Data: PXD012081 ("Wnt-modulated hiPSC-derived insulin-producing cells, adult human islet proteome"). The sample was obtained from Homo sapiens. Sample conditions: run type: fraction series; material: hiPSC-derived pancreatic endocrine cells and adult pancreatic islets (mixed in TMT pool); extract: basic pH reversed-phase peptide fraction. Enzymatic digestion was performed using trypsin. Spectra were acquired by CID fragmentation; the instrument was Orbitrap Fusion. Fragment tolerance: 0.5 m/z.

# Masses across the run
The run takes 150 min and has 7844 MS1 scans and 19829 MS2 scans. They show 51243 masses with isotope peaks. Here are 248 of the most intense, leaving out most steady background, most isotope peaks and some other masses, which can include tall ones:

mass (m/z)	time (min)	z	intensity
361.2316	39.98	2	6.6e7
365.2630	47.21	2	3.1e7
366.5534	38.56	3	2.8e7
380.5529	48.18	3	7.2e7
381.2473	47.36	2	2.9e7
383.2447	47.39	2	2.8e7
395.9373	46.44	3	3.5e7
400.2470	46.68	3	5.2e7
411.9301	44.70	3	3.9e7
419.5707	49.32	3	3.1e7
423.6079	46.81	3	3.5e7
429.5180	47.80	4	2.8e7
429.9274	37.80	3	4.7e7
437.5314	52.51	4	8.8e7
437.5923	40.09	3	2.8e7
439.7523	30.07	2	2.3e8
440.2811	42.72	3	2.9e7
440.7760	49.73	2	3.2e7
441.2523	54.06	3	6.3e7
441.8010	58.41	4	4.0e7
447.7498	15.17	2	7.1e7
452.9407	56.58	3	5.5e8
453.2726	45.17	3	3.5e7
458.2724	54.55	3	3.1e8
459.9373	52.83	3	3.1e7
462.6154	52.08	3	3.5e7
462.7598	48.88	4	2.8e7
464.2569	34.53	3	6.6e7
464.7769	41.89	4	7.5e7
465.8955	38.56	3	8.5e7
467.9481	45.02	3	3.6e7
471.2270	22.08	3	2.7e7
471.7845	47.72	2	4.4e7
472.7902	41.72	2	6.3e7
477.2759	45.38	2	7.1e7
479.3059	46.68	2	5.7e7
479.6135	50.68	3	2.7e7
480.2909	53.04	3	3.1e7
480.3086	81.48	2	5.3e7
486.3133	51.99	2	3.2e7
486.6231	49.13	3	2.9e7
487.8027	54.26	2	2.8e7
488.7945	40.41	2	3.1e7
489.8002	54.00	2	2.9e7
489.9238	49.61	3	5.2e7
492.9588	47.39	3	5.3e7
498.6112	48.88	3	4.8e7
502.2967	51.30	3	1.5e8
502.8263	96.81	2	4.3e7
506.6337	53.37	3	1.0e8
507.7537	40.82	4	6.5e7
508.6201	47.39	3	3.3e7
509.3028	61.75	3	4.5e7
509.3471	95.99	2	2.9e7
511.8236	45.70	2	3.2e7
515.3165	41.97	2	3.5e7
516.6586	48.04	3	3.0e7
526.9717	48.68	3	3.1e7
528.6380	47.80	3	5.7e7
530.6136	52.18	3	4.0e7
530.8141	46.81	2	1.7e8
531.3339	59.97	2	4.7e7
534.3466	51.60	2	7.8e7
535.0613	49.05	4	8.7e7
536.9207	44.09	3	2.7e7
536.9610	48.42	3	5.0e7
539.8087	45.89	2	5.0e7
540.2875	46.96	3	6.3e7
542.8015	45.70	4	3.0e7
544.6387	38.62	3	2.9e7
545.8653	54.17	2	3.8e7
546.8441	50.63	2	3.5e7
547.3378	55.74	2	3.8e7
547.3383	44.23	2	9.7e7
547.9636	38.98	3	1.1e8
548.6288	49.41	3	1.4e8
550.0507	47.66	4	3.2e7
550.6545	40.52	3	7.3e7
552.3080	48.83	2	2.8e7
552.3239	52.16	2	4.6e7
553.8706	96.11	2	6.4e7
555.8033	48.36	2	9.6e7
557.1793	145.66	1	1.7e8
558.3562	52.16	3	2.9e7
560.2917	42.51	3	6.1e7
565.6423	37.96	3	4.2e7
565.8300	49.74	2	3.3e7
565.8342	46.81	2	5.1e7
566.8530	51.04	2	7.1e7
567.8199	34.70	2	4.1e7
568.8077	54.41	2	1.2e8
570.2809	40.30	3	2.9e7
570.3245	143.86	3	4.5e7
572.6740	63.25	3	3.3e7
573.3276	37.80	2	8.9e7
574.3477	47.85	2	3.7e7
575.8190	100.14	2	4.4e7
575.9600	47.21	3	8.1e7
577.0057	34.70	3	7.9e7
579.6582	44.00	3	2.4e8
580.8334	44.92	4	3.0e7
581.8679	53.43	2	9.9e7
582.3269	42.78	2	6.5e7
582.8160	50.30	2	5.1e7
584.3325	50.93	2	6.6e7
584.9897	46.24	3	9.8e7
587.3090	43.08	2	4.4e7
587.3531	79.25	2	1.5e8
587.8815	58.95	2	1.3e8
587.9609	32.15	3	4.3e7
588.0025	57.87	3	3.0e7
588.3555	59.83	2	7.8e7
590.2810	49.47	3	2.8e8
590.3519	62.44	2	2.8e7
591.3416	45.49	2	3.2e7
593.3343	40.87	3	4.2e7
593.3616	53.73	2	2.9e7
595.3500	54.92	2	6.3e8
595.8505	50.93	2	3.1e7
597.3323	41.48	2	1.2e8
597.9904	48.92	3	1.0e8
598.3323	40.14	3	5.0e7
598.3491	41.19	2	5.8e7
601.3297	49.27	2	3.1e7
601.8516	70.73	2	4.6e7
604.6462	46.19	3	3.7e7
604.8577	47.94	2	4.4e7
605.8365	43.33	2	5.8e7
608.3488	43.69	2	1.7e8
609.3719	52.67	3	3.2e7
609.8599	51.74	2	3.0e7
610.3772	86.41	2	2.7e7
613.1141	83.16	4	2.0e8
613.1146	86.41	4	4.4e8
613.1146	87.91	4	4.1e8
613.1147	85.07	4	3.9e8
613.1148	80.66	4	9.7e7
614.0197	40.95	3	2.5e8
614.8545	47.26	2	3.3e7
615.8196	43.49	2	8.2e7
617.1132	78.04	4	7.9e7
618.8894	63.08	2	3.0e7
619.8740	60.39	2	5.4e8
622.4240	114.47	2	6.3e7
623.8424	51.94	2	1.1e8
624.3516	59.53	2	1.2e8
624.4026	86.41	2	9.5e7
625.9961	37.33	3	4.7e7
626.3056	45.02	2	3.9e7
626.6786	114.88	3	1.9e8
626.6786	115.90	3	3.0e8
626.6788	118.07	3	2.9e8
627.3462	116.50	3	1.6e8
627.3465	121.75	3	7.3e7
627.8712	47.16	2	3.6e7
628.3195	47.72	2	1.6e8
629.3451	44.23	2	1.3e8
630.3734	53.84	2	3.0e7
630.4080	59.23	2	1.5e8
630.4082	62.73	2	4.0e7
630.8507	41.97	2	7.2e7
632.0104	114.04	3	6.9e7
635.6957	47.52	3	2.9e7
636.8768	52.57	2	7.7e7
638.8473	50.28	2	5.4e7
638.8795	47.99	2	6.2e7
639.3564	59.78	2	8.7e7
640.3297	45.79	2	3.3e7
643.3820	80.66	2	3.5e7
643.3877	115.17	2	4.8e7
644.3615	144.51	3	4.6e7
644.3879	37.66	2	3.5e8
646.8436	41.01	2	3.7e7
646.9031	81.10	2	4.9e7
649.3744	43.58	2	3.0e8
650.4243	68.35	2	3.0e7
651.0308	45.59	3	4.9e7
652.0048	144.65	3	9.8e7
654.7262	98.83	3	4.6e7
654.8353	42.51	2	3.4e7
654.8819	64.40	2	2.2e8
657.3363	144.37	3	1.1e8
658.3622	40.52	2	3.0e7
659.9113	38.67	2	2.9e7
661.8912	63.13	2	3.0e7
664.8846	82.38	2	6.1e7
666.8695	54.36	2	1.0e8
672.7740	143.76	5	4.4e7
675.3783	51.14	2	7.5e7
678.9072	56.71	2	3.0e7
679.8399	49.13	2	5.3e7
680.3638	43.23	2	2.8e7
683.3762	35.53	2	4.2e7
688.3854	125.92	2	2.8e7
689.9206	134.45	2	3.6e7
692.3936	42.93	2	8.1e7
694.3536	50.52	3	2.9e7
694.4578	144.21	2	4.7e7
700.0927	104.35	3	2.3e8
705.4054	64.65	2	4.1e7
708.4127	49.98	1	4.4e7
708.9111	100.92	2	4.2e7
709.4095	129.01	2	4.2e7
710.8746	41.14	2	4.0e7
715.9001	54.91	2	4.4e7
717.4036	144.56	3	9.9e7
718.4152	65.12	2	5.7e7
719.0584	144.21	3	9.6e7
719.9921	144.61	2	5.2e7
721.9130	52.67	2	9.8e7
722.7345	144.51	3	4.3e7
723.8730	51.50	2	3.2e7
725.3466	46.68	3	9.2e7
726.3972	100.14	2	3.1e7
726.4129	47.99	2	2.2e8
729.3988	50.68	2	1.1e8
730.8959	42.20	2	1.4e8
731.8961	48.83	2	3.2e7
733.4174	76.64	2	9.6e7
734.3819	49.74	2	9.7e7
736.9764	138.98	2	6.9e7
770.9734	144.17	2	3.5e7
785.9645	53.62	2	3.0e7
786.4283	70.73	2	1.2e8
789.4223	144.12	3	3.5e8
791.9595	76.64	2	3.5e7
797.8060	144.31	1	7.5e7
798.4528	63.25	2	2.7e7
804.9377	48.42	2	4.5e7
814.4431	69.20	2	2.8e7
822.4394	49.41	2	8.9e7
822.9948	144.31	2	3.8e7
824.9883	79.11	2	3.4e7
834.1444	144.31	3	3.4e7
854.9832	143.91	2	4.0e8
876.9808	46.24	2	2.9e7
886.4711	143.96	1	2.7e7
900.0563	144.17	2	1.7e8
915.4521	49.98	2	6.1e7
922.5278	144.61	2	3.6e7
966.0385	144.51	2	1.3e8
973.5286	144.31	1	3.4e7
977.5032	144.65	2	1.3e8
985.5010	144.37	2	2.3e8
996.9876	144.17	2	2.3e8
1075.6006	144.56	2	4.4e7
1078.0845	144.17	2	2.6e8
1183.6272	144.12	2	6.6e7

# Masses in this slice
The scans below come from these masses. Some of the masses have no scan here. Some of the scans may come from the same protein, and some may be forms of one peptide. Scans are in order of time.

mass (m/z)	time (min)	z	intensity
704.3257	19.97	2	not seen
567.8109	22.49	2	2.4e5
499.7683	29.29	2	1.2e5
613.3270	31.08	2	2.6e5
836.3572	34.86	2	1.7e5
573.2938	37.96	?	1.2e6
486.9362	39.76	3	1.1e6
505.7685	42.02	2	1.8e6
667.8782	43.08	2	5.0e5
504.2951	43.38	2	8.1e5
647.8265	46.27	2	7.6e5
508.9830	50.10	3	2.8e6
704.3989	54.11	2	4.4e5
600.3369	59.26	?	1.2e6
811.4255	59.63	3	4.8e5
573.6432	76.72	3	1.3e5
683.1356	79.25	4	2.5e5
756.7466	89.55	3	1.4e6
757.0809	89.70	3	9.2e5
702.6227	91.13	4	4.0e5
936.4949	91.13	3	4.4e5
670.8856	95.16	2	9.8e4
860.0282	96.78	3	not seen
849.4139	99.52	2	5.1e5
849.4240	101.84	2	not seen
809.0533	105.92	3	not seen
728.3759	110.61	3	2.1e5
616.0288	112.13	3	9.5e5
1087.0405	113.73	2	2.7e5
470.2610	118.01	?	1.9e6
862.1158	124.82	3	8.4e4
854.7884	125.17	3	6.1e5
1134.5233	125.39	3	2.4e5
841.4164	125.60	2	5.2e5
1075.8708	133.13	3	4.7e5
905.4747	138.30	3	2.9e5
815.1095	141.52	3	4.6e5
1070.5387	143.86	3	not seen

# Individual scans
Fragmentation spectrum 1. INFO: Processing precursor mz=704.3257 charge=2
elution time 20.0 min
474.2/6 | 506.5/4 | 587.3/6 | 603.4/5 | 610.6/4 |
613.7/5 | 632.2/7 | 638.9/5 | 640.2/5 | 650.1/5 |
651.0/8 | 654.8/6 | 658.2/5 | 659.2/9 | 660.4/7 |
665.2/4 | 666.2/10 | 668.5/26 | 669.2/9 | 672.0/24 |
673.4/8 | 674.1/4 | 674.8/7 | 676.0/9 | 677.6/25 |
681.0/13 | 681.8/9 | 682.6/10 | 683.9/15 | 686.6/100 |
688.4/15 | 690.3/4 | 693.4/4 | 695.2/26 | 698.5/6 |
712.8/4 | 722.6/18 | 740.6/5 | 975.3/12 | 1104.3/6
Peptide call: (+229.16)-GDESLEDEER
Match confidence: high, 90%
Explained peaks:
ion	m/z
p-H2O++	695.2
b7	975.3
y5-H2O	659.2

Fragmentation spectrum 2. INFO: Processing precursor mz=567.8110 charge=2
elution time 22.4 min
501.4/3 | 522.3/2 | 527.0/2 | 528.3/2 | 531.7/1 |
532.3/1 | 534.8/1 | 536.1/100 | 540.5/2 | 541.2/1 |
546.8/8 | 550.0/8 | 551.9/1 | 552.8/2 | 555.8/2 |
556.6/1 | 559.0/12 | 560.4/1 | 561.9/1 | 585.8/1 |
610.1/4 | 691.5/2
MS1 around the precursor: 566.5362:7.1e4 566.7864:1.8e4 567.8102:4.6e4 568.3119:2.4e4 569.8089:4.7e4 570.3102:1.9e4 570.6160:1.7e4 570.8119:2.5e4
Peptide call: (+229.16)-NM(+15.99)GVIAER
Match confidence: low, 60%
Explained peaks:
ion	m/z
p-H2O++	559.0

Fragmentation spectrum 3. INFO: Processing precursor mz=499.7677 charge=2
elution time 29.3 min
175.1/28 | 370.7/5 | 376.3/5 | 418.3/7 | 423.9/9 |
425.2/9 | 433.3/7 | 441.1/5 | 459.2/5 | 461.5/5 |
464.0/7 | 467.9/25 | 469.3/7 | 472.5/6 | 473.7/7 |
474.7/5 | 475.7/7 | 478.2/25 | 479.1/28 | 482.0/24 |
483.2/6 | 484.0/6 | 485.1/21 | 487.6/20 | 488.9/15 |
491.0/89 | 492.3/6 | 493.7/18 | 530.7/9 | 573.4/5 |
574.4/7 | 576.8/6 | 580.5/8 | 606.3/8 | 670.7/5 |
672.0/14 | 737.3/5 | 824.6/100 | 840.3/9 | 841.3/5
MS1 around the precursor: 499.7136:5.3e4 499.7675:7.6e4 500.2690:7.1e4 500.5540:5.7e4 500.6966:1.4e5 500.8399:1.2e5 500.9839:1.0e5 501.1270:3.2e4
Peptide call: unassigned

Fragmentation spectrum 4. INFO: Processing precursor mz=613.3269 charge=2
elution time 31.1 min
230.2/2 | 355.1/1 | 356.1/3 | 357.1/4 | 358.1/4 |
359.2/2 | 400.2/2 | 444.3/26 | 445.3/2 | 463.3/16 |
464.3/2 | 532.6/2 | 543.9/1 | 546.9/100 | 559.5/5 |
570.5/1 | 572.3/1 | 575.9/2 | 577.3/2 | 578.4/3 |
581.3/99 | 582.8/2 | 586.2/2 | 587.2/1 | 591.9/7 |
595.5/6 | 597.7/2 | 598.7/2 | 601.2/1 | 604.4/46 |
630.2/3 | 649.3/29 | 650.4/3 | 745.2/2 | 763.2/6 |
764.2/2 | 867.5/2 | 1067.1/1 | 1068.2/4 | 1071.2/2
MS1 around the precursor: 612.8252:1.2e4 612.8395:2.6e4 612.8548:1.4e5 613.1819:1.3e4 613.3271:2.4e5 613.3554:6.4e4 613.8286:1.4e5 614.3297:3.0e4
Peptide call: (+229.16)-ADMTDSK(+229.16)
Match confidence: very low, 35%
Explained peaks:
ion	m/z
b3	546.9
p-H2O++	604.4
y2	463.3
b5	763.2
y1-H2O	358.1
b4-H2O	630.2
y3	578.4
y2 13C	464.3
b5 13C	764.2

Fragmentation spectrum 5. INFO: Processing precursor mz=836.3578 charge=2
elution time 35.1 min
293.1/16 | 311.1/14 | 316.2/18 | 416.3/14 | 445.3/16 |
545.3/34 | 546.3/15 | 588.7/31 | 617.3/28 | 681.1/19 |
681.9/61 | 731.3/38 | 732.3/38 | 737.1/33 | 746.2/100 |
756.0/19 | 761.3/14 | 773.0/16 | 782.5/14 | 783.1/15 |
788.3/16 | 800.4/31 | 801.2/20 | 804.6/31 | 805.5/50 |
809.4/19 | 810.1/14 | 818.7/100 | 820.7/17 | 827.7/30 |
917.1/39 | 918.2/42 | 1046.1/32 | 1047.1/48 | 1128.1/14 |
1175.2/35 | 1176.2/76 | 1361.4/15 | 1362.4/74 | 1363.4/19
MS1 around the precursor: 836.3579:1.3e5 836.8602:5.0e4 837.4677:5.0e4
Peptide call: (+229.16)-SVEGEGEEEGEEY
Match confidence: very high, 99%
Explained peaks:
ion	m/z
b7	917.1
b5	731.3
b9	1175.2
b3	545.3
b8	1046.1
b6	788.3
b3 13C	546.3
b11	1361.4
b2	416.3
y2	311.1

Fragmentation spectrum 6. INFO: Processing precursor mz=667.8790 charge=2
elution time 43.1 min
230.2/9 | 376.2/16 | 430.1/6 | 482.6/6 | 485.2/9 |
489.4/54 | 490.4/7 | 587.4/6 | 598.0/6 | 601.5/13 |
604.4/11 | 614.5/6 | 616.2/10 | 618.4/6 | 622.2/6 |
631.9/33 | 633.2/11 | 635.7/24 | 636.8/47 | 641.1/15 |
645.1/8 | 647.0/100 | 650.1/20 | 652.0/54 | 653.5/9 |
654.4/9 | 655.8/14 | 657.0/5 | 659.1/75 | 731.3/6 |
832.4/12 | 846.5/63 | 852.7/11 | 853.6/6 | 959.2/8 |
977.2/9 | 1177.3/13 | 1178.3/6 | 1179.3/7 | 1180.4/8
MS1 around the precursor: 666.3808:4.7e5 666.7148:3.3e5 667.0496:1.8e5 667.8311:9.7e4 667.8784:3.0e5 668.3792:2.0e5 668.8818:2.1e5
Peptide call: (+229.16)-QC(+57.02)NVDIK(+229.16)
Match confidence: high, 95%
Explained peaks:
ion	m/z
p-H2O++	659.1
b5	846.5
y2	489.4
y1	376.2
y3 or a3	604.4
y6	977.2
y3-NH3	587.4
b4	731.3

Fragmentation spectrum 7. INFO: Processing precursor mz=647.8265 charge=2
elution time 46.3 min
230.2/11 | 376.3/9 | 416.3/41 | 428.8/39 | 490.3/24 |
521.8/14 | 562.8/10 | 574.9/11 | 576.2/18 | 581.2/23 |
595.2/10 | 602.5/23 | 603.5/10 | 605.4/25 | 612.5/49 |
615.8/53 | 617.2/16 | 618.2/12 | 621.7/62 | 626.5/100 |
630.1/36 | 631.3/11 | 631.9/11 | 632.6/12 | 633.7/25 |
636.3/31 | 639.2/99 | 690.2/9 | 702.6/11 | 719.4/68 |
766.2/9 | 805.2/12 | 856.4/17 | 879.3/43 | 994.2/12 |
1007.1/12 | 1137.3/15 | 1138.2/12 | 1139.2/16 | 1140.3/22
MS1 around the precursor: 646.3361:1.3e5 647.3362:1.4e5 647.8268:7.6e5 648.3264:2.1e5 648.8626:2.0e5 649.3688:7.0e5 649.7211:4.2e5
Peptide call: (+229.16)-ADLTC(+57.02)GC(+57.02)LR
Match confidence: very high, 99%
Explained peaks:
ion	m/z
y7	879.3
b2	416.3
b4	630.1
b7	1007.1
y8	994.2
b4 13C	631.3
y6	766.2

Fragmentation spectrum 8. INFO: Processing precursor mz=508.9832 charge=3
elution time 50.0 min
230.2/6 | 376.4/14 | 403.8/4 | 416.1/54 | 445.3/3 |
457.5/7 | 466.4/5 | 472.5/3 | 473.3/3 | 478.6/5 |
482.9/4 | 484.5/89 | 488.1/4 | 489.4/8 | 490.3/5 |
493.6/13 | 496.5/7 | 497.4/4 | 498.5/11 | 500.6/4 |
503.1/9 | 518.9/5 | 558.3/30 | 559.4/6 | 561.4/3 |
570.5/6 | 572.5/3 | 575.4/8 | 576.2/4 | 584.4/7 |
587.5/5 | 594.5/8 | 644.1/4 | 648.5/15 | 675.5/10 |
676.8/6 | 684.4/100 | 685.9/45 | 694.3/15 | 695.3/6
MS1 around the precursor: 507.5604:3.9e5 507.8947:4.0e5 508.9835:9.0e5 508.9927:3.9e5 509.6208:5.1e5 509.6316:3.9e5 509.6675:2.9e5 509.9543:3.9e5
Peptide call: (+229.16)-GVGDSFK(+229.16)K(+229.16)
Match confidence: very low, 30%
Explained peaks:
ion	m/z
y4++	484.5
b4	558.3
y1	376.4
p-H2O+++	503.1
b7++	575.4
y6++	570.5
b4 13C	559.4

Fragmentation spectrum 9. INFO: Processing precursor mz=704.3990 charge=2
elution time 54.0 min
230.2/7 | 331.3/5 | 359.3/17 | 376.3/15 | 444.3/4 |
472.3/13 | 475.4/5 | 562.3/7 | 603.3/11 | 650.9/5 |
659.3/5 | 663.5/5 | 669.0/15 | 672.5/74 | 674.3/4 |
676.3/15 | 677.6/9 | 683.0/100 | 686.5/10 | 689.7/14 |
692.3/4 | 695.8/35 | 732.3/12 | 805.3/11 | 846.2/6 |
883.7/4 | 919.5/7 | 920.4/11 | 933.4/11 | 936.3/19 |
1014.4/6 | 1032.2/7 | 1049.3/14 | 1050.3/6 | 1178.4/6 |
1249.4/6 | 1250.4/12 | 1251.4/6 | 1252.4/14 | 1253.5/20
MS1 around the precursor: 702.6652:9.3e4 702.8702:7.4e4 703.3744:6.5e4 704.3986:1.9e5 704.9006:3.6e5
Peptide call: (+229.16)-EIMENSVK(+229.16)
Match confidence: very high, 99%
Explained peaks:
ion	m/z
y6	936.3
b1 or y1-NH3	359.3
y4	676.3
y1	376.3
y7	1049.3
b2	472.3
b4	732.3
b6	933.4
y5	805.3
b3	603.3
y3	562.3
y6-NH3	919.5
b5	846.2
y7 13C	1050.3
b7-H2O	1014.4
y2	475.4
a1	331.3
y4-NH3	659.3
a2	444.3

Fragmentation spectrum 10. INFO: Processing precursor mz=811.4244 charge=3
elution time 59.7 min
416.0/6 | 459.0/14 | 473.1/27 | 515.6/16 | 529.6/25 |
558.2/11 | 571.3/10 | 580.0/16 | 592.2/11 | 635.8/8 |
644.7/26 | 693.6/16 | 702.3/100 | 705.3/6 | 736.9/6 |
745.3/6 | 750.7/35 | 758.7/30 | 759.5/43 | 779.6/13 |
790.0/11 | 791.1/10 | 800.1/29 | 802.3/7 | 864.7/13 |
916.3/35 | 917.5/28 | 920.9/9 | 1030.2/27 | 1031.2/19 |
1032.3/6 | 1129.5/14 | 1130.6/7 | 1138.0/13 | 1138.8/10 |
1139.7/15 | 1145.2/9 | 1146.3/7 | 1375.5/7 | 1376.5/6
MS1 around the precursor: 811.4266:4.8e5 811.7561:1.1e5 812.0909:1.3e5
Peptide call: (+229.16)-K(+229.16)ENNLTEDNPNLSMAQR
Match confidence: very high, 99%
Explained peaks:
ion	m/z
b8++	702.3
y8	916.3
b9++	758.7
y9 or b14++	1030.2
b4++	473.1
b7++	644.7
b5++	529.6
y9++	515.6
b6++	580.0
b16++	1129.5
y8++	459.0
b11++	864.7
y5	592.2
b12++	920.9
y10	1145.2
y12	1375.5
y10 13C	1146.3
y13++	745.3
y12 13C	1376.5
y6	705.3
b3++	416.0

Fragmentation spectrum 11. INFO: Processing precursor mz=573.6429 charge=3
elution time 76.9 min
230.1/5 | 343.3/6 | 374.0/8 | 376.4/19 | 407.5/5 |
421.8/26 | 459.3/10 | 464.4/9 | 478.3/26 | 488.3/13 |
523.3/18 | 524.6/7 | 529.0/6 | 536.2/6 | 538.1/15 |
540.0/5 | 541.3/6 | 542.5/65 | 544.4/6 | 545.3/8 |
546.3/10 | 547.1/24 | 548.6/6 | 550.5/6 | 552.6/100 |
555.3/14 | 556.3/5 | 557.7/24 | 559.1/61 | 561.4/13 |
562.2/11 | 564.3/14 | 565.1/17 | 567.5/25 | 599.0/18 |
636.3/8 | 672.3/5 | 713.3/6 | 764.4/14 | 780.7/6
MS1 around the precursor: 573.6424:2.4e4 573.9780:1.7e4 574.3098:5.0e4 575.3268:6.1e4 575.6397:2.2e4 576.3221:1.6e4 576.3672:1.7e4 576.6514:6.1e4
Peptide call: (+229.16)-WC(+57.02)HEIQIM(+15.99)K(+229.16)
Match confidence: very high, 99%
Explained peaks:
ion	m/z
b6++	542.5
b5++	478.3
b4++	421.8
y1	376.4
b7++	599.0
y2	523.3
y4	764.4
y3	636.3
b3	713.3
b8++	672.3

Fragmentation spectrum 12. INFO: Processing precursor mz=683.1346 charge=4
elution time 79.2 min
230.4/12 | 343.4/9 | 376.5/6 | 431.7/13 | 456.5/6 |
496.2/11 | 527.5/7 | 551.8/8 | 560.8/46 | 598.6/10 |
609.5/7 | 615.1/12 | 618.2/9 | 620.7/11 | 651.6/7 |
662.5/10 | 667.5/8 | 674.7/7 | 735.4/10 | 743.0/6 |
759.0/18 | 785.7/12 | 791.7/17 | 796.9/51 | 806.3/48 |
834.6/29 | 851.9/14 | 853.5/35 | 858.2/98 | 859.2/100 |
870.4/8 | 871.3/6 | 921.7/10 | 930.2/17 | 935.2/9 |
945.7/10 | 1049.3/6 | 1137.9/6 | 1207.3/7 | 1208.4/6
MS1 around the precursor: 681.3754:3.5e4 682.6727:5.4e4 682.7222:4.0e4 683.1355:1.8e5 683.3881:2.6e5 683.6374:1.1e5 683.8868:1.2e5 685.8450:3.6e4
Peptide call: (+229.16)-ILAASWPQNREDEEK(+229.16)QK(+229.16)
Match confidence: very high, 99%
Explained peaks:
ion	m/z
b12-H2O++ or y16+++	796.9
b12++	806.3
b6-H2O	853.5
y15+++	759.0
y11++	930.2
y3++	431.7
b16+++	785.7
y4++	496.2
y11+++	620.7
y14+++	735.4
b4	598.6
b14++	935.2
b1 or b5++	343.4
y6++	618.2
b13++	870.4
b5-H2O	667.5
b3	527.5
b2	456.5
y1	376.5
b15+++	743.0
y15++	1137.9

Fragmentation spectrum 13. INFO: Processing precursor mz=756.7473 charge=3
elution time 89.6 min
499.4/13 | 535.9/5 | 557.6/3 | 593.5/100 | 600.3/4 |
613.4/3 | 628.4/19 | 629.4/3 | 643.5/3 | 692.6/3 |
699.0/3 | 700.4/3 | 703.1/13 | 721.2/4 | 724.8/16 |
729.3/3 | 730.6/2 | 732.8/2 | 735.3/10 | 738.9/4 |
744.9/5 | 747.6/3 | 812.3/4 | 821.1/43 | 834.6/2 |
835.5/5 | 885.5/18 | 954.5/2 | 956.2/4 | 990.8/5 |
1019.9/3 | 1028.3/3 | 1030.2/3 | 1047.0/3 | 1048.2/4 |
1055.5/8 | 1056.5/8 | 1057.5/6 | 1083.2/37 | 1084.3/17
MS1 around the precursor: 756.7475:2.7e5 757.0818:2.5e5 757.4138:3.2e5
Peptide call: (+229.16)-LQELK(+229.16)DPNEDEPNIR
Match confidence: very high, 99%
Explained peaks:
ion	m/z
b6++	593.5
b10++	821.1
y9	1083.2
y5	628.4
b11++	885.5
y9 13C	1084.3
y4	499.4
y5 13C	629.4
b8++	699.0

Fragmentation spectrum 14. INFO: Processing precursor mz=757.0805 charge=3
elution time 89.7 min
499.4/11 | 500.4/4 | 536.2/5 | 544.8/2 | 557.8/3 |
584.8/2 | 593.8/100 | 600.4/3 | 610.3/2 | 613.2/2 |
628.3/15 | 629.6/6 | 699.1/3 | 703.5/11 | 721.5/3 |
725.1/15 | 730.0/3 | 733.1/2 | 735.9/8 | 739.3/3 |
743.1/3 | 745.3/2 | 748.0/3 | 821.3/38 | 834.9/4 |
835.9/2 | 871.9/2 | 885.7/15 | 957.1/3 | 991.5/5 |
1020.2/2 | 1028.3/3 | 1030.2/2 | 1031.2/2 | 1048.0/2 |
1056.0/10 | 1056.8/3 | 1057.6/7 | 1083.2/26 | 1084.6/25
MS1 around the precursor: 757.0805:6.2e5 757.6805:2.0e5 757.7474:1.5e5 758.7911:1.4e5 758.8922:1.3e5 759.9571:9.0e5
Peptide call: (+229.16)-LQELK(+229.16)DPNEDEPNIR selected as M+1
Match confidence: very high, 98%
Explained peaks:
ion	m/z
b6++	593.8
b10++	821.3
y9	1083.2
y5	628.3
b11++	885.7
y4	499.4
y4 13C	500.4
y12++	834.9
b8++	699.1
b3	600.4

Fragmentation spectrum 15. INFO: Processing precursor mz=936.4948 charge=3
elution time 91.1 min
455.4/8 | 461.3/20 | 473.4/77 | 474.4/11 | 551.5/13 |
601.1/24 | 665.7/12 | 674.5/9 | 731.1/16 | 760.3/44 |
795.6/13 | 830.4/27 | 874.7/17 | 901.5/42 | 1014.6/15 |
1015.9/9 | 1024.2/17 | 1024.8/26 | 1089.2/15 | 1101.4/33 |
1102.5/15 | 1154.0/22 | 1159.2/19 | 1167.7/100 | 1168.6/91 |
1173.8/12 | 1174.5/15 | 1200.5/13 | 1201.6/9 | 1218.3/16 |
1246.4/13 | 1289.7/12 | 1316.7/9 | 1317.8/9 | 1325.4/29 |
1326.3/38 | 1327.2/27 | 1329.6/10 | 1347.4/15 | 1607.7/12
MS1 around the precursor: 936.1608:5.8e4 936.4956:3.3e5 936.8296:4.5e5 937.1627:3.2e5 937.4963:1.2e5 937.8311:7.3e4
Peptide call: (+229.16)-SGSPSDNSGAEEMEVSLAK(+229.16)PK(+229.16)
Match confidence: very high, 99%
Explained peaks:
ion	m/z
b19++	1167.7
y2	473.4
b6	760.3
y4	901.5
y6	1101.4
y3	830.4
y15++	1024.8
b3	461.3
b19-H2O++	1159.2
b11	1218.3
y18++	1174.5
b12	1347.4
y6 13C	1102.5
b10	1089.2
y5	1014.6
y6++	551.5
y10++	795.6
y7	1200.5
y20++	1246.4
b14	1607.7
y2 13C	474.4
y8	1329.6
b12++	674.5
y7 13C	1201.6

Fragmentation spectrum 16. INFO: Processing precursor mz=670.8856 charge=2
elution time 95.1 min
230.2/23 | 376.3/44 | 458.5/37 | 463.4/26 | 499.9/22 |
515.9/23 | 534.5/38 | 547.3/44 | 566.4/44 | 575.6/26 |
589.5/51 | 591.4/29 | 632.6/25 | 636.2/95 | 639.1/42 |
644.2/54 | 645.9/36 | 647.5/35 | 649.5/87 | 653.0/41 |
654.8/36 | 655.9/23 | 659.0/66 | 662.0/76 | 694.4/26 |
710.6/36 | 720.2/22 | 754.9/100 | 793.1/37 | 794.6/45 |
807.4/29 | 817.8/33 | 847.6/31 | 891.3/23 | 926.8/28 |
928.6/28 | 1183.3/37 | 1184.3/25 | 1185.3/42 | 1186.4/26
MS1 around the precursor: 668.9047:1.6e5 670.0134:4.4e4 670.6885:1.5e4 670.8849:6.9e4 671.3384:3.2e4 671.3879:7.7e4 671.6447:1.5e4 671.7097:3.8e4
Peptide call: (+229.16)-GMEFLASK(+229.16)
Match confidence: very high, 99%
Explained peaks:
ion	m/z
p-H2O++	662.0
y5	794.6
y1	376.3
b3	547.3
y3	534.5
y4	647.5
b5	807.4
b4	694.4
y2	463.4

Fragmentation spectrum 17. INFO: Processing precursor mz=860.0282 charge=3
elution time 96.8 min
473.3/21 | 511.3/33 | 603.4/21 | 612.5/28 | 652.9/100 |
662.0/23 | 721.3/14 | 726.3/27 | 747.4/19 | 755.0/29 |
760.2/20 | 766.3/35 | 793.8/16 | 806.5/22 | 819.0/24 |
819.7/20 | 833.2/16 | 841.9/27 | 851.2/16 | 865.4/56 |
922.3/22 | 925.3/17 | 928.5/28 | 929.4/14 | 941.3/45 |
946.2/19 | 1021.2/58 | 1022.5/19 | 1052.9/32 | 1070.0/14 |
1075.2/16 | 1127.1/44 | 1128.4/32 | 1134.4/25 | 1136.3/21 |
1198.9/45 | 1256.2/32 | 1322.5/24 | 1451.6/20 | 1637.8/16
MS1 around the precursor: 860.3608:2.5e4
Peptide call: (+229.16)-DYEEVGVDSVEGEGEEEGEEY
Match confidence: very high, 99%
Explained peaks:
ion	m/z
b10-H2O++	652.9
b7	1021.2
b5	865.4
b20++	1198.9
y8	941.3
y10	1127.1
b4	766.3
b7++	511.3
y11	1256.2
y6	755.0
b11++	726.3
b19++	1134.4
b10	1322.5
b10++	662.0
b6	922.3
b8	1136.3
b13++ or y15-H2O++	819.7
b11	1451.6
b18++ or y9	1070.0

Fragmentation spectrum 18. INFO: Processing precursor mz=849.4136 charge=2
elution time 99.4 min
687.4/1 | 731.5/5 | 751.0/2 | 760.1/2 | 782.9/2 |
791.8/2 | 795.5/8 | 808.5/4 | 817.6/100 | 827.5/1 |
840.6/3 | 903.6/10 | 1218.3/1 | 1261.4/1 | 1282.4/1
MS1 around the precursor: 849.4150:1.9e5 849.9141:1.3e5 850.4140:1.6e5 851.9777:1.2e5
Peptide call: (+229.16)-WGTLTDC(+57.02)VVM(+15.99)RD
Match confidence: high, 90%
Explained peaks:
ion	m/z
b6	903.6
y6	795.5
p-H2O++	840.6
b4	687.4

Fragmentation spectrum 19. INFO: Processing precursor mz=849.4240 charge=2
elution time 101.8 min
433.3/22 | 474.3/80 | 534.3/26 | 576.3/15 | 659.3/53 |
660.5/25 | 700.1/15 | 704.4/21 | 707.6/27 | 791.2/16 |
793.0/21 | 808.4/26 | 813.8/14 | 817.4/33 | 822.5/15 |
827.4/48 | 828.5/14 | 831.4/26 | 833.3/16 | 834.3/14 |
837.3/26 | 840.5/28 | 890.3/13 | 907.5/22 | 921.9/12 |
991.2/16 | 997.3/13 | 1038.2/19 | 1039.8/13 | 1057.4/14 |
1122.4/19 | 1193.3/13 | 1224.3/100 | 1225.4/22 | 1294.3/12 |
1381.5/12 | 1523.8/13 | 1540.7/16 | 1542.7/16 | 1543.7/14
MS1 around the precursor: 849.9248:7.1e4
Peptide call: (+229.16)-SSTAMTVMADLGER
Match confidence: very high, 99%
Explained peaks:
ion	m/z
b10	1224.3
y4	474.3
p-H2O++	840.5
b6	808.4
b10 13C	1225.4
b7	907.5
y10	1122.4
y9	991.2
y7	791.2
b4	576.3
y8	890.3
y11	1193.3
b13	1523.8
y13	1381.5
y12	1294.3

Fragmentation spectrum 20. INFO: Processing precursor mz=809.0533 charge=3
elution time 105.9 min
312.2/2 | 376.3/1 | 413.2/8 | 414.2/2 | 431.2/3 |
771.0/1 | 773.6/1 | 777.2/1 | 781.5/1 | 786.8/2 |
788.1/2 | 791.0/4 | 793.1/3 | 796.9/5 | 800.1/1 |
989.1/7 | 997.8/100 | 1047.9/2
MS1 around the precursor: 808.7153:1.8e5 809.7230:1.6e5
Peptide call: M(+15.99)AAAAVGAGHGAGGPGAASSSGGAREGAR
Match confidence: low, 55%
Explained peaks:
ion	m/z
y24++ or b25++	997.8
y9++	431.2
y19++	786.8

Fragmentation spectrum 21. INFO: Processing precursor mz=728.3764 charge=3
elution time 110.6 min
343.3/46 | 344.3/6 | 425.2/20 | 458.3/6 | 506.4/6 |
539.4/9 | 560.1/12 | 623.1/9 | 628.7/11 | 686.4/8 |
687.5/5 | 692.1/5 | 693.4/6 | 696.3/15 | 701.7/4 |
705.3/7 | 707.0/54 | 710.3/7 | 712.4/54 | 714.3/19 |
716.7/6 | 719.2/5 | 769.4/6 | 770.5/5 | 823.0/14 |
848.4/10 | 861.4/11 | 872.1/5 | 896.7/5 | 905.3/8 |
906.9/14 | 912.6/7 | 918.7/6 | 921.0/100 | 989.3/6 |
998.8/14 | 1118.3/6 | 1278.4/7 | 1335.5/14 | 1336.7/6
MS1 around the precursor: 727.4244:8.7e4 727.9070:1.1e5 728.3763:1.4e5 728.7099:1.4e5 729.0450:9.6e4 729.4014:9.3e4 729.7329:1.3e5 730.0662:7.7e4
Peptide call: (+229.16)-VSAQVFQEC(+57.02)GPPDPVPAR
Match confidence: high, 90%
Explained peaks:
ion	m/z
b15++	921.0
y3	343.3
y8++ or y4-NH3	425.2
b5	714.3
b5-H2O	696.3
b13++	823.0
b10	1335.5
b6	861.4
y8	848.4
a5	686.4
y9	905.3
b9	1278.4
b11++	716.7
b10 13C	1336.7
b7	989.3
b8	1118.3

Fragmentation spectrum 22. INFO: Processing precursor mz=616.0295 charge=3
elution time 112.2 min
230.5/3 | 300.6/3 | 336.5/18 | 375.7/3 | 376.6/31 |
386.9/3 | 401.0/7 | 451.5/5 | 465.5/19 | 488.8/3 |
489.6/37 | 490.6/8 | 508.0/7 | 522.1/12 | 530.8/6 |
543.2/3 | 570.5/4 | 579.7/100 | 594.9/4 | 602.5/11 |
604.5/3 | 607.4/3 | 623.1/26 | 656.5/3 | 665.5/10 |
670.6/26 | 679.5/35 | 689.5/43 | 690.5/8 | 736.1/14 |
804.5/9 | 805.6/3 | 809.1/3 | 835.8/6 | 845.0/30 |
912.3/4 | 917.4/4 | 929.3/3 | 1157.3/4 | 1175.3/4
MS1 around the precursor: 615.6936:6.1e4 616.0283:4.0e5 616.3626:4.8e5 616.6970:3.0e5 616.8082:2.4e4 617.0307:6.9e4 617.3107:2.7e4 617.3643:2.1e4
Peptide call: (+229.16)-IRGDEELDSLIK(+229.16)
Match confidence: very high, 99%
Explained peaks:
ion	m/z
b8++	579.7
y4	689.5
y2	489.6
b10++	679.5
y1	376.6
b9++	623.1
b10-H2O++	670.6
b6++	465.5
b4++	336.5
b11++	736.1
b7++	522.1
y3	602.5
y10-H2O++	665.5
y5	804.5
y2 13C	490.6
y4 13C	690.5
b5++	401.0
b8-H2O++	570.5
y5 13C	805.6

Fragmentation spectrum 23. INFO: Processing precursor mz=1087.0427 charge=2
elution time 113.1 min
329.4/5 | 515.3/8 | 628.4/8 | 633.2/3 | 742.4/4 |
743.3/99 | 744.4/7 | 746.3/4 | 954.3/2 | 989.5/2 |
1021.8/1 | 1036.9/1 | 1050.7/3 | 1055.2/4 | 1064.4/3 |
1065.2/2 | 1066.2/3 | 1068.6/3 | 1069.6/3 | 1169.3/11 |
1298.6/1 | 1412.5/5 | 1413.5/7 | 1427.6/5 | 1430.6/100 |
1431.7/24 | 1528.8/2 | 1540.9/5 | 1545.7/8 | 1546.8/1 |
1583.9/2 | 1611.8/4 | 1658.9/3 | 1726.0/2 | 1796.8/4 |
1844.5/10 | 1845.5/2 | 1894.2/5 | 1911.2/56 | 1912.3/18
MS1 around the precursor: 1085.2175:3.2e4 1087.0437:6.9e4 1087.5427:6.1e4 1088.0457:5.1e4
Peptide call: (+229.16)-VWLDPNETNEIANAN(+0.98)SR
Match confidence: high, 90%
Explained peaks:
ion	m/z
y13	1430.6
b4	743.3
y13 13C	1431.7
y16	1844.5
y14	1545.7
b3	628.4
b2	515.3
b4 13C	744.4
y13-NH3	1413.5
b11	1540.9
b1	329.4
y13-H2O	1412.5
b10	1427.6
b14	1796.8
y7	746.3
b12	1611.8
y15	1658.9
y6	633.2
y16 13C	1845.5
b13	1726.0
y9	989.5
b9	1298.6
y14 13C	1546.8

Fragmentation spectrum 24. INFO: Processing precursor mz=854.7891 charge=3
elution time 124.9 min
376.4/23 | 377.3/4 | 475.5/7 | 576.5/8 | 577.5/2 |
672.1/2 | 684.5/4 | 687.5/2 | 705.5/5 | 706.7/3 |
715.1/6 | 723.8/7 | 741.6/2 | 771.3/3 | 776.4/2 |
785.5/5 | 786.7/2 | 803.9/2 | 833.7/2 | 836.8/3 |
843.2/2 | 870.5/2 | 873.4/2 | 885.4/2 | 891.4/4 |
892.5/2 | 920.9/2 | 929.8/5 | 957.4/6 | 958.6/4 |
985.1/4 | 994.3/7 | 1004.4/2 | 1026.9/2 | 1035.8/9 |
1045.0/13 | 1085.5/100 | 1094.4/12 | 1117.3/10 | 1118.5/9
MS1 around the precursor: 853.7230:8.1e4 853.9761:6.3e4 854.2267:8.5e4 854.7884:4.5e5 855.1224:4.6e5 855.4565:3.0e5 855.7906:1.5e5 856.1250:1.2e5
Peptide call: (+229.16)-GGINLTATC(+57.02)PQSELDAETVK(+229.16)
Match confidence: very high, 99%
Explained peaks:
ion	m/z
b19-H2O++	1085.5
y1	376.4
b19++	1094.4
b18-H2O++	1035.8
y3	576.5
y2	475.5
b6	785.5
y4	705.5
y1 13C	377.3
b5	684.5
y6	891.4
b17-H2O++	985.1
y4 13C	706.7
y5	776.4
y7	1004.4
y3 13C	577.5
y6 13C	892.5

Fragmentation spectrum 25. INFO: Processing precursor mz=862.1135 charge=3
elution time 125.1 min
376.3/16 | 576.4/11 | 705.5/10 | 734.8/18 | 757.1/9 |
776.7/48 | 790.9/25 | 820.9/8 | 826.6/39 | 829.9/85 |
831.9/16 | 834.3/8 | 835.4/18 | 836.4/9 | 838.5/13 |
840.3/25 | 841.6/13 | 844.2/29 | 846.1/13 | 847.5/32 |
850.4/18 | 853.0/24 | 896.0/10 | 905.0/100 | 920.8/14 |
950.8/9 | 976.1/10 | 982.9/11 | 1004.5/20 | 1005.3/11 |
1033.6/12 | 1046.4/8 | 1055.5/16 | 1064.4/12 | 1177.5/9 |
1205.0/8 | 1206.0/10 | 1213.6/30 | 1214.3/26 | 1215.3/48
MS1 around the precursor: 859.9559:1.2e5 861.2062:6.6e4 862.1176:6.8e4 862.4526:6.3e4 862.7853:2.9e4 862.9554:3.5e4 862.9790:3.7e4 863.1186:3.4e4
Peptide call: (+229.16)-GGINLTATC(+57.02)PQSELDAETVK(+229.16) with a sodium ion in place of a proton (+21.982 Da); the site is not settled
Match confidence: low, 40%
Explained peaks:
ion	m/z
b15++	905.0
y5	776.7
b14++	847.5
b13++	790.9
y7	1004.5
y11++	734.8
y1	376.3
b18++ or y17-H2O++	1055.5
b7-H2O or b14-H2O++	838.5
y17++	1064.4
y7 13C	1005.3
y3	576.4
b15-H2O++	896.0
y4	705.5
y15++	950.8

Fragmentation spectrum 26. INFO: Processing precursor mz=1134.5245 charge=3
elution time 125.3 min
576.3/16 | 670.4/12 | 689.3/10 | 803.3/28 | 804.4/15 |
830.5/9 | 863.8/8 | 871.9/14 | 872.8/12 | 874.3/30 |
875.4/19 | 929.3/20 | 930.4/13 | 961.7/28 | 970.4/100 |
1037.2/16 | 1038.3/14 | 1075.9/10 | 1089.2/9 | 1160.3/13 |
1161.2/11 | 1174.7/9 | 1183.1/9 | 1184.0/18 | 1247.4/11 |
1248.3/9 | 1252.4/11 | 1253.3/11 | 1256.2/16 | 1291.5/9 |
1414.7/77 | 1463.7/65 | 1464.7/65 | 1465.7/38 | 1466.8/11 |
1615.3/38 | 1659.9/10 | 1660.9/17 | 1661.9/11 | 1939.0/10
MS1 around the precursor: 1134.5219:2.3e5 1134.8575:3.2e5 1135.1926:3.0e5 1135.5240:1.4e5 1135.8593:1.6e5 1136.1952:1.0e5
Peptide call: (+229.16)-AQAGLC(+57.02)VC(+57.02)ASSEPVC(+57.02)GSDANTYANLC(+57.02)QLR
Match confidence: very high, 99%
Explained peaks:
ion	m/z
y17++	970.4
b12	1463.7
b12 13C	1464.7
y7	874.3
y6	803.3
b7	929.3
y7 13C	875.4
y8	1037.2
y4	576.3
y6 13C	804.4
y15++	871.9
b7 13C	930.4
b9	1160.3
b5	670.4
y10	1252.4
y10 13C	1253.3
b10	1247.4
b9 13C	1161.2
b19++	1075.9
b14	1659.9
y5	689.3
b10 13C	1248.3
b21++	1183.1
b14++ or b6	830.5
b8	1089.2

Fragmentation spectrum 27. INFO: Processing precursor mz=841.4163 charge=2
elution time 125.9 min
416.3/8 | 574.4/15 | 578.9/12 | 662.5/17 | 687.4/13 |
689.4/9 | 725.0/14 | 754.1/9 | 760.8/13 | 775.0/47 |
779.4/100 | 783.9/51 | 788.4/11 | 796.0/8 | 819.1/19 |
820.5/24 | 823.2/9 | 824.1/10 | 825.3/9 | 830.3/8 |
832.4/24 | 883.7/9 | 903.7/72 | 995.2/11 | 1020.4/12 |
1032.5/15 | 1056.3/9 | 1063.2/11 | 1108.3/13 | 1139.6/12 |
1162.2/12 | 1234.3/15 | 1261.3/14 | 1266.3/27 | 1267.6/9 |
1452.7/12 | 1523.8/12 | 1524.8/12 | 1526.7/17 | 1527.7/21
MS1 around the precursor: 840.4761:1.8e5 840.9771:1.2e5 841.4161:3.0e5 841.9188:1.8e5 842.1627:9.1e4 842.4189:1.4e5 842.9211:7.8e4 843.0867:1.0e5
Compared with scan 18, the neutral mass is about 15.99 Da lighter. Recurring here: scan 18's b4 and b6. Moved by the same mass: that scan's y6 to 779.4.
Peptide call: (+229.16)-WGTLTDC(+57.02)VVMRD
Match confidence: very high, 99%
Explained peaks:
ion	m/z
y6	779.4
b6	903.7
b11++	775.0
y11	1266.3
p-H2O++	832.4
b3	574.4
b9	1261.3
b4	687.4
y9	1108.3
b7	1063.2
y8	995.2
b5	788.4
b1	416.3

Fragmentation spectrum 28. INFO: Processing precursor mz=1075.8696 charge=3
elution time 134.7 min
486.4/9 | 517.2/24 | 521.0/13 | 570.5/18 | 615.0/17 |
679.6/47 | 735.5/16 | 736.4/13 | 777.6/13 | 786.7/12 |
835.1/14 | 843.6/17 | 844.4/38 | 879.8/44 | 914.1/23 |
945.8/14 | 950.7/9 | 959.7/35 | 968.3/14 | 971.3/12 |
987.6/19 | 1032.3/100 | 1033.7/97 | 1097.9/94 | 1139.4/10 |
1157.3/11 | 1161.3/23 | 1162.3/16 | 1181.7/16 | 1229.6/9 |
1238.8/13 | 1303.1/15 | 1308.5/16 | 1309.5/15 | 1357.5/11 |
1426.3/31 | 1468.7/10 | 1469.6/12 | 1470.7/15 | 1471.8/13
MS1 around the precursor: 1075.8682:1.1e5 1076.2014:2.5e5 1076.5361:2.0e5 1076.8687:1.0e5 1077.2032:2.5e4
Peptide call: (+229.16)-AYHEQLSVAEITN(+0.98)AC(+57.02)FEPANQM(+15.99)VK(+229.16)
Match confidence: low, 50%
Also possible: (+229.16)-AYHEQ(+0.98)LSVAEITNAC(+57.02)FEPANQM(+15.99)VK(+229.16), very low, 10%; (+229.16)-AYHEQLSVAEITNAC(+57.02)FEPAN(+0.98)QM(+15.99)VK(+229.16), very low, 5%
Explained peaks, assuming the first:
ion	m/z
y7	1032.3
b17++	1097.9
b10++	679.6
b14++	879.8
b15++	959.7
y8	1161.3
b9++	615.0
b13++	843.6
y9	1308.5
b19++	1181.7
y8 13C	1162.3
b11	1470.7
y9 13C	1309.5
b13-H2O++ or b13-NH3++	835.1
b20++	1238.8
b11 13C	1471.8
y10 13C	1469.6
b6	971.3
b12++	786.7
b10	1357.5
b8	1157.3
y10	1468.7
b8-H2O	1139.4
b20-H2O++	1229.6
b6++	486.4

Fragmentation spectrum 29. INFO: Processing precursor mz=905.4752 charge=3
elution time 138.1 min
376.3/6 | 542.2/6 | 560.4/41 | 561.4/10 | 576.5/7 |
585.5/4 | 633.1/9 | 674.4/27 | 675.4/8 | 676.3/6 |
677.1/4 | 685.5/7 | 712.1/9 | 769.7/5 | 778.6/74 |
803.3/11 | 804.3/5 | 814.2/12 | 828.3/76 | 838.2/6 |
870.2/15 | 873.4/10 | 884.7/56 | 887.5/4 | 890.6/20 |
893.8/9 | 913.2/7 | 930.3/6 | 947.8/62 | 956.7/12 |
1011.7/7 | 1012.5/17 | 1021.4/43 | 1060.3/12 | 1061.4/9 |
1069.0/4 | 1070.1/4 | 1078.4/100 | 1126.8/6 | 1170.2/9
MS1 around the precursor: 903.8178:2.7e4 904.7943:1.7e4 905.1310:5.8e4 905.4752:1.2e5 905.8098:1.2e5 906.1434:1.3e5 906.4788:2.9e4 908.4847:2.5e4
Peptide call: (+229.16)-LHVC(+57.02)EVDSLSADVLGSENPSK(+229.16)
Match confidence: very high, 99%
Explained peaks:
ion	m/z
b18++	1078.4
b13++	828.3
b12++	778.6
y7 or b16-H2O++	947.8
b14++	884.7
b17++	1021.4
y3	560.4
y4	674.4
y6	890.6
b17-H2O++ or b17-NH3++	1012.5
b16++	956.7
y5	803.3
y6-NH3	873.4
b20++	1170.2
b11-H2O++	712.1
b9-H2O++	633.1
y4 13C	675.4
b10++	685.5
b15++	913.2
y1	376.3
b19++	1126.8
y5 13C	804.3
b8++	585.5

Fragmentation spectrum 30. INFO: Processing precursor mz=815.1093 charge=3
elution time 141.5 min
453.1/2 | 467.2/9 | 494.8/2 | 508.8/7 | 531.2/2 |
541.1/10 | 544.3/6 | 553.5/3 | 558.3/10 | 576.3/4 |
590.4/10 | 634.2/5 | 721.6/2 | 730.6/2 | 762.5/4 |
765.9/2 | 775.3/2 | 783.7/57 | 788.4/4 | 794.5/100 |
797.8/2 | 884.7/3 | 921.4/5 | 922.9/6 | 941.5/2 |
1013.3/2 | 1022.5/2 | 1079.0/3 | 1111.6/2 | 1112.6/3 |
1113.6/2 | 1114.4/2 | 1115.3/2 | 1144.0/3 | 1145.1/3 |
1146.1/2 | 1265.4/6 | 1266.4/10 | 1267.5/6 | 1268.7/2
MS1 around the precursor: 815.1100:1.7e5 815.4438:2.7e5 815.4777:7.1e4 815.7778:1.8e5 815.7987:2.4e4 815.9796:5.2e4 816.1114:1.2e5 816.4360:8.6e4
Peptide call: (+229.16)-EK(+229.16)SEM(+15.99)VPSC(+57.02)PFIYIIR
Match confidence: high, 90%
Explained peaks:
ion	m/z
b4++	467.2

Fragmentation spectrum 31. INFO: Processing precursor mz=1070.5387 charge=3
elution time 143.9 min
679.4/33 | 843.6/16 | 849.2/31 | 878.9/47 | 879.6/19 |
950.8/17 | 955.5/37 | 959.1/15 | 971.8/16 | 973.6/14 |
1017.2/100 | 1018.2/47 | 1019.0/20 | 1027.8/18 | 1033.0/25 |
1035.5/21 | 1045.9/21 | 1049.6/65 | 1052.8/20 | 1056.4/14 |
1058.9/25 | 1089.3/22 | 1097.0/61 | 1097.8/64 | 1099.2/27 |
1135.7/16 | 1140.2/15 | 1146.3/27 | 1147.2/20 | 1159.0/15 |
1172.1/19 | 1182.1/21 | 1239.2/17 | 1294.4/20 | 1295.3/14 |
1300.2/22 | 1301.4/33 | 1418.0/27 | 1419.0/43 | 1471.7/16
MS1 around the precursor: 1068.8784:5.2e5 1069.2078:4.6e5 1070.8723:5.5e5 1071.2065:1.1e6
Peptide call: (+229.16)-AYHEQLSVAEITNAC(+57.02)FEPAN(+0.98)QMVK(+229.16)
Match confidence: moderate, 70%
Also possible: (+229.16)-AYHEQLSVAEITNAC(+57.02)FEPANQ(+0.98)MVK(+229.16), very low, 20%
Explained peaks, assuming the first:
ion	m/z
y7	1017.2
b17++	1097.0
y7 13C	1018.2
b14++	878.9
b10++	679.4
y5	849.2
b23++	1418.0
y8	1146.3
y8 13C	1147.2
b19-H2O++	1172.1
b13++	843.6
b15++	959.1

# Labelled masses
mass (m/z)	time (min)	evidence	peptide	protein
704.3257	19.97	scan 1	(+229.16)-GDESLEDEER	SETMAR
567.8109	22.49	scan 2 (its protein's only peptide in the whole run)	(+229.16)-NM(+15.99)GVIAER (uncertain)	ANO6, if the peptide is right (rests on one peptide)
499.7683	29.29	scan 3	not assigned	-
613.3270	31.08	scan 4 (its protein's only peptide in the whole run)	(+229.16)-ADMTDSK(+229.16) (only a guess)	SMG7, if the peptide is right (rests on one peptide)
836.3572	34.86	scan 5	(+229.16)-SVEGEGEEEGEEY	TUBA1A (or a close relative)
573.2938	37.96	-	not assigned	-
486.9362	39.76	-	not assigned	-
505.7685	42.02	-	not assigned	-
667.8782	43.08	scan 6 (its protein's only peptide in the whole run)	(+229.16)-QC(+57.02)NVDIK(+229.16)	DOCK11 (rests on one peptide)
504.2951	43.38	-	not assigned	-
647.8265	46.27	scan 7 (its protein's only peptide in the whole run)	(+229.16)-ADLTC(+57.02)GC(+57.02)LR	NTN5 (rests on one peptide)
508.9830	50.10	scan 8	(+229.16)-GVGDSFK(+229.16)K(+229.16) (only a guess)	HYOU1, if the peptide is right
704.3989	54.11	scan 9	(+229.16)-EIMENSVK(+229.16)	ZNF462
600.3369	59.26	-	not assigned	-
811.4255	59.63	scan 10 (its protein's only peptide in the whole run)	(+229.16)-K(+229.16)ENNLTEDNPNLSMAQR	SENP7 (rests on one peptide)
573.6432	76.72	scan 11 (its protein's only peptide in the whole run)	(+229.16)-WC(+57.02)HEIQIM(+15.99)K(+229.16)	CHUK (rests on one peptide)
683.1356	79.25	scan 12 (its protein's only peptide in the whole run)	(+229.16)-ILAASWPQNREDEEK(+229.16)QK(+229.16)	XPC (rests on one peptide)
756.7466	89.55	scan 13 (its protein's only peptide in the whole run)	(+229.16)-LQELK(+229.16)DPNEDEPNIR	DEF8 (rests on one peptide)
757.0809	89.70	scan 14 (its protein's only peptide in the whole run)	(+229.16)-LQELK(+229.16)DPNEDEPNIR selected as M+1	DEF8 (rests on one peptide)
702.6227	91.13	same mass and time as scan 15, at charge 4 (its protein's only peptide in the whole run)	(+229.16)-SGSPSDNSGAEEMEVSLAK(+229.16)PK(+229.16)	AKT1 (rests on one peptide)
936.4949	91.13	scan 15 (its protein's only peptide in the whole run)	(+229.16)-SGSPSDNSGAEEMEVSLAK(+229.16)PK(+229.16)	AKT1 (rests on one peptide)
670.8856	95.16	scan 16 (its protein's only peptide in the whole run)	(+229.16)-GMEFLASK(+229.16)	PDGFRA (or a close relative) (rests on one peptide)
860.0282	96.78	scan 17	(+229.16)-DYEEVGVDSVEGEGEEEGEEY	TUBA1A (or a close relative)
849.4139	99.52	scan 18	(+229.16)-WGTLTDC(+57.02)VVM(+15.99)RD	HNRNPA1 (or a close relative)
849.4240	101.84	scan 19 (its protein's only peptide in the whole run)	(+229.16)-SSTAMTVMADLGER	AGPAT2 (rests on one peptide)
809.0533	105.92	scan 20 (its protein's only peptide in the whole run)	M(+15.99)AAAAVGAGHGAGGPGAASSSGGAREGAR (uncertain)	SLC35E1, if the peptide is right (rests on one peptide)
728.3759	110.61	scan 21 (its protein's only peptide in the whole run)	(+229.16)-VSAQVFQEC(+57.02)GPPDPVPAR	GPC2 (rests on one peptide)
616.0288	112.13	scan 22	(+229.16)-IRGDEELDSLIK(+229.16)	H2AZ1 (or a close relative)
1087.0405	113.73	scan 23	(+229.16)-VWLDPNETNEIANAN(+0.98)SR	RPL19
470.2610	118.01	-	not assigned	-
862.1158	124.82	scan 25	(+229.16)-GGINLTATC(+57.02)PQSELDAETVK(+229.16) plus a sodium ion in place of a proton (+21.982 Da), site not determined (only a guess)	DRG1, if the peptide is right
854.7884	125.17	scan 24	(+229.16)-GGINLTATC(+57.02)PQSELDAETVK(+229.16)	DRG1
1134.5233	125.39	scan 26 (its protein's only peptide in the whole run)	(+229.16)-AQAGLC(+57.02)VC(+57.02)ASSEPVC(+57.02)GSDANTYANLC(+57.02)QLR	HTRA1 (rests on one peptide)
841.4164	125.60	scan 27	(+229.16)-WGTLTDC(+57.02)VVMRD	HNRNPA1 (or a close relative)
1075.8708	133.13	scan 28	(+229.16)-AYHEQLSVAEITN(+0.98)AC(+57.02)FEPANQM(+15.99)VK(+229.16) (only a guess)	TUBA1A (or a close relative), if the peptide is right
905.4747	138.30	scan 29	(+229.16)-LHVC(+57.02)EVDSLSADVLGSENPSK(+229.16)	NUP85
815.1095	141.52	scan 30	(+229.16)-EK(+229.16)SEM(+15.99)VPSC(+57.02)PFIYIIR	NUP85
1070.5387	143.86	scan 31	(+229.16)-AYHEQLSVAEITNAC(+57.02)FEPAN(+0.98)QMVK(+229.16) (site uncertain)	TUBA1A (or a close relative)

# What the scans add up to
- Scans 5, 17 and 31: 3 peptides of Tubulin alpha-1A chain (TUBA1A, Q71U36). These scans cover residues 281-304 and 431-451 of its 451 residues. Each could also come from a close relative. Scan 28 may belong here too.
- Scans 29 and 30: 2 peptides of Nuclear pore complex protein Nup85 (NUP85, Q9BW27). These scans cover residues 43-58 and 172-192 of its 656 residues.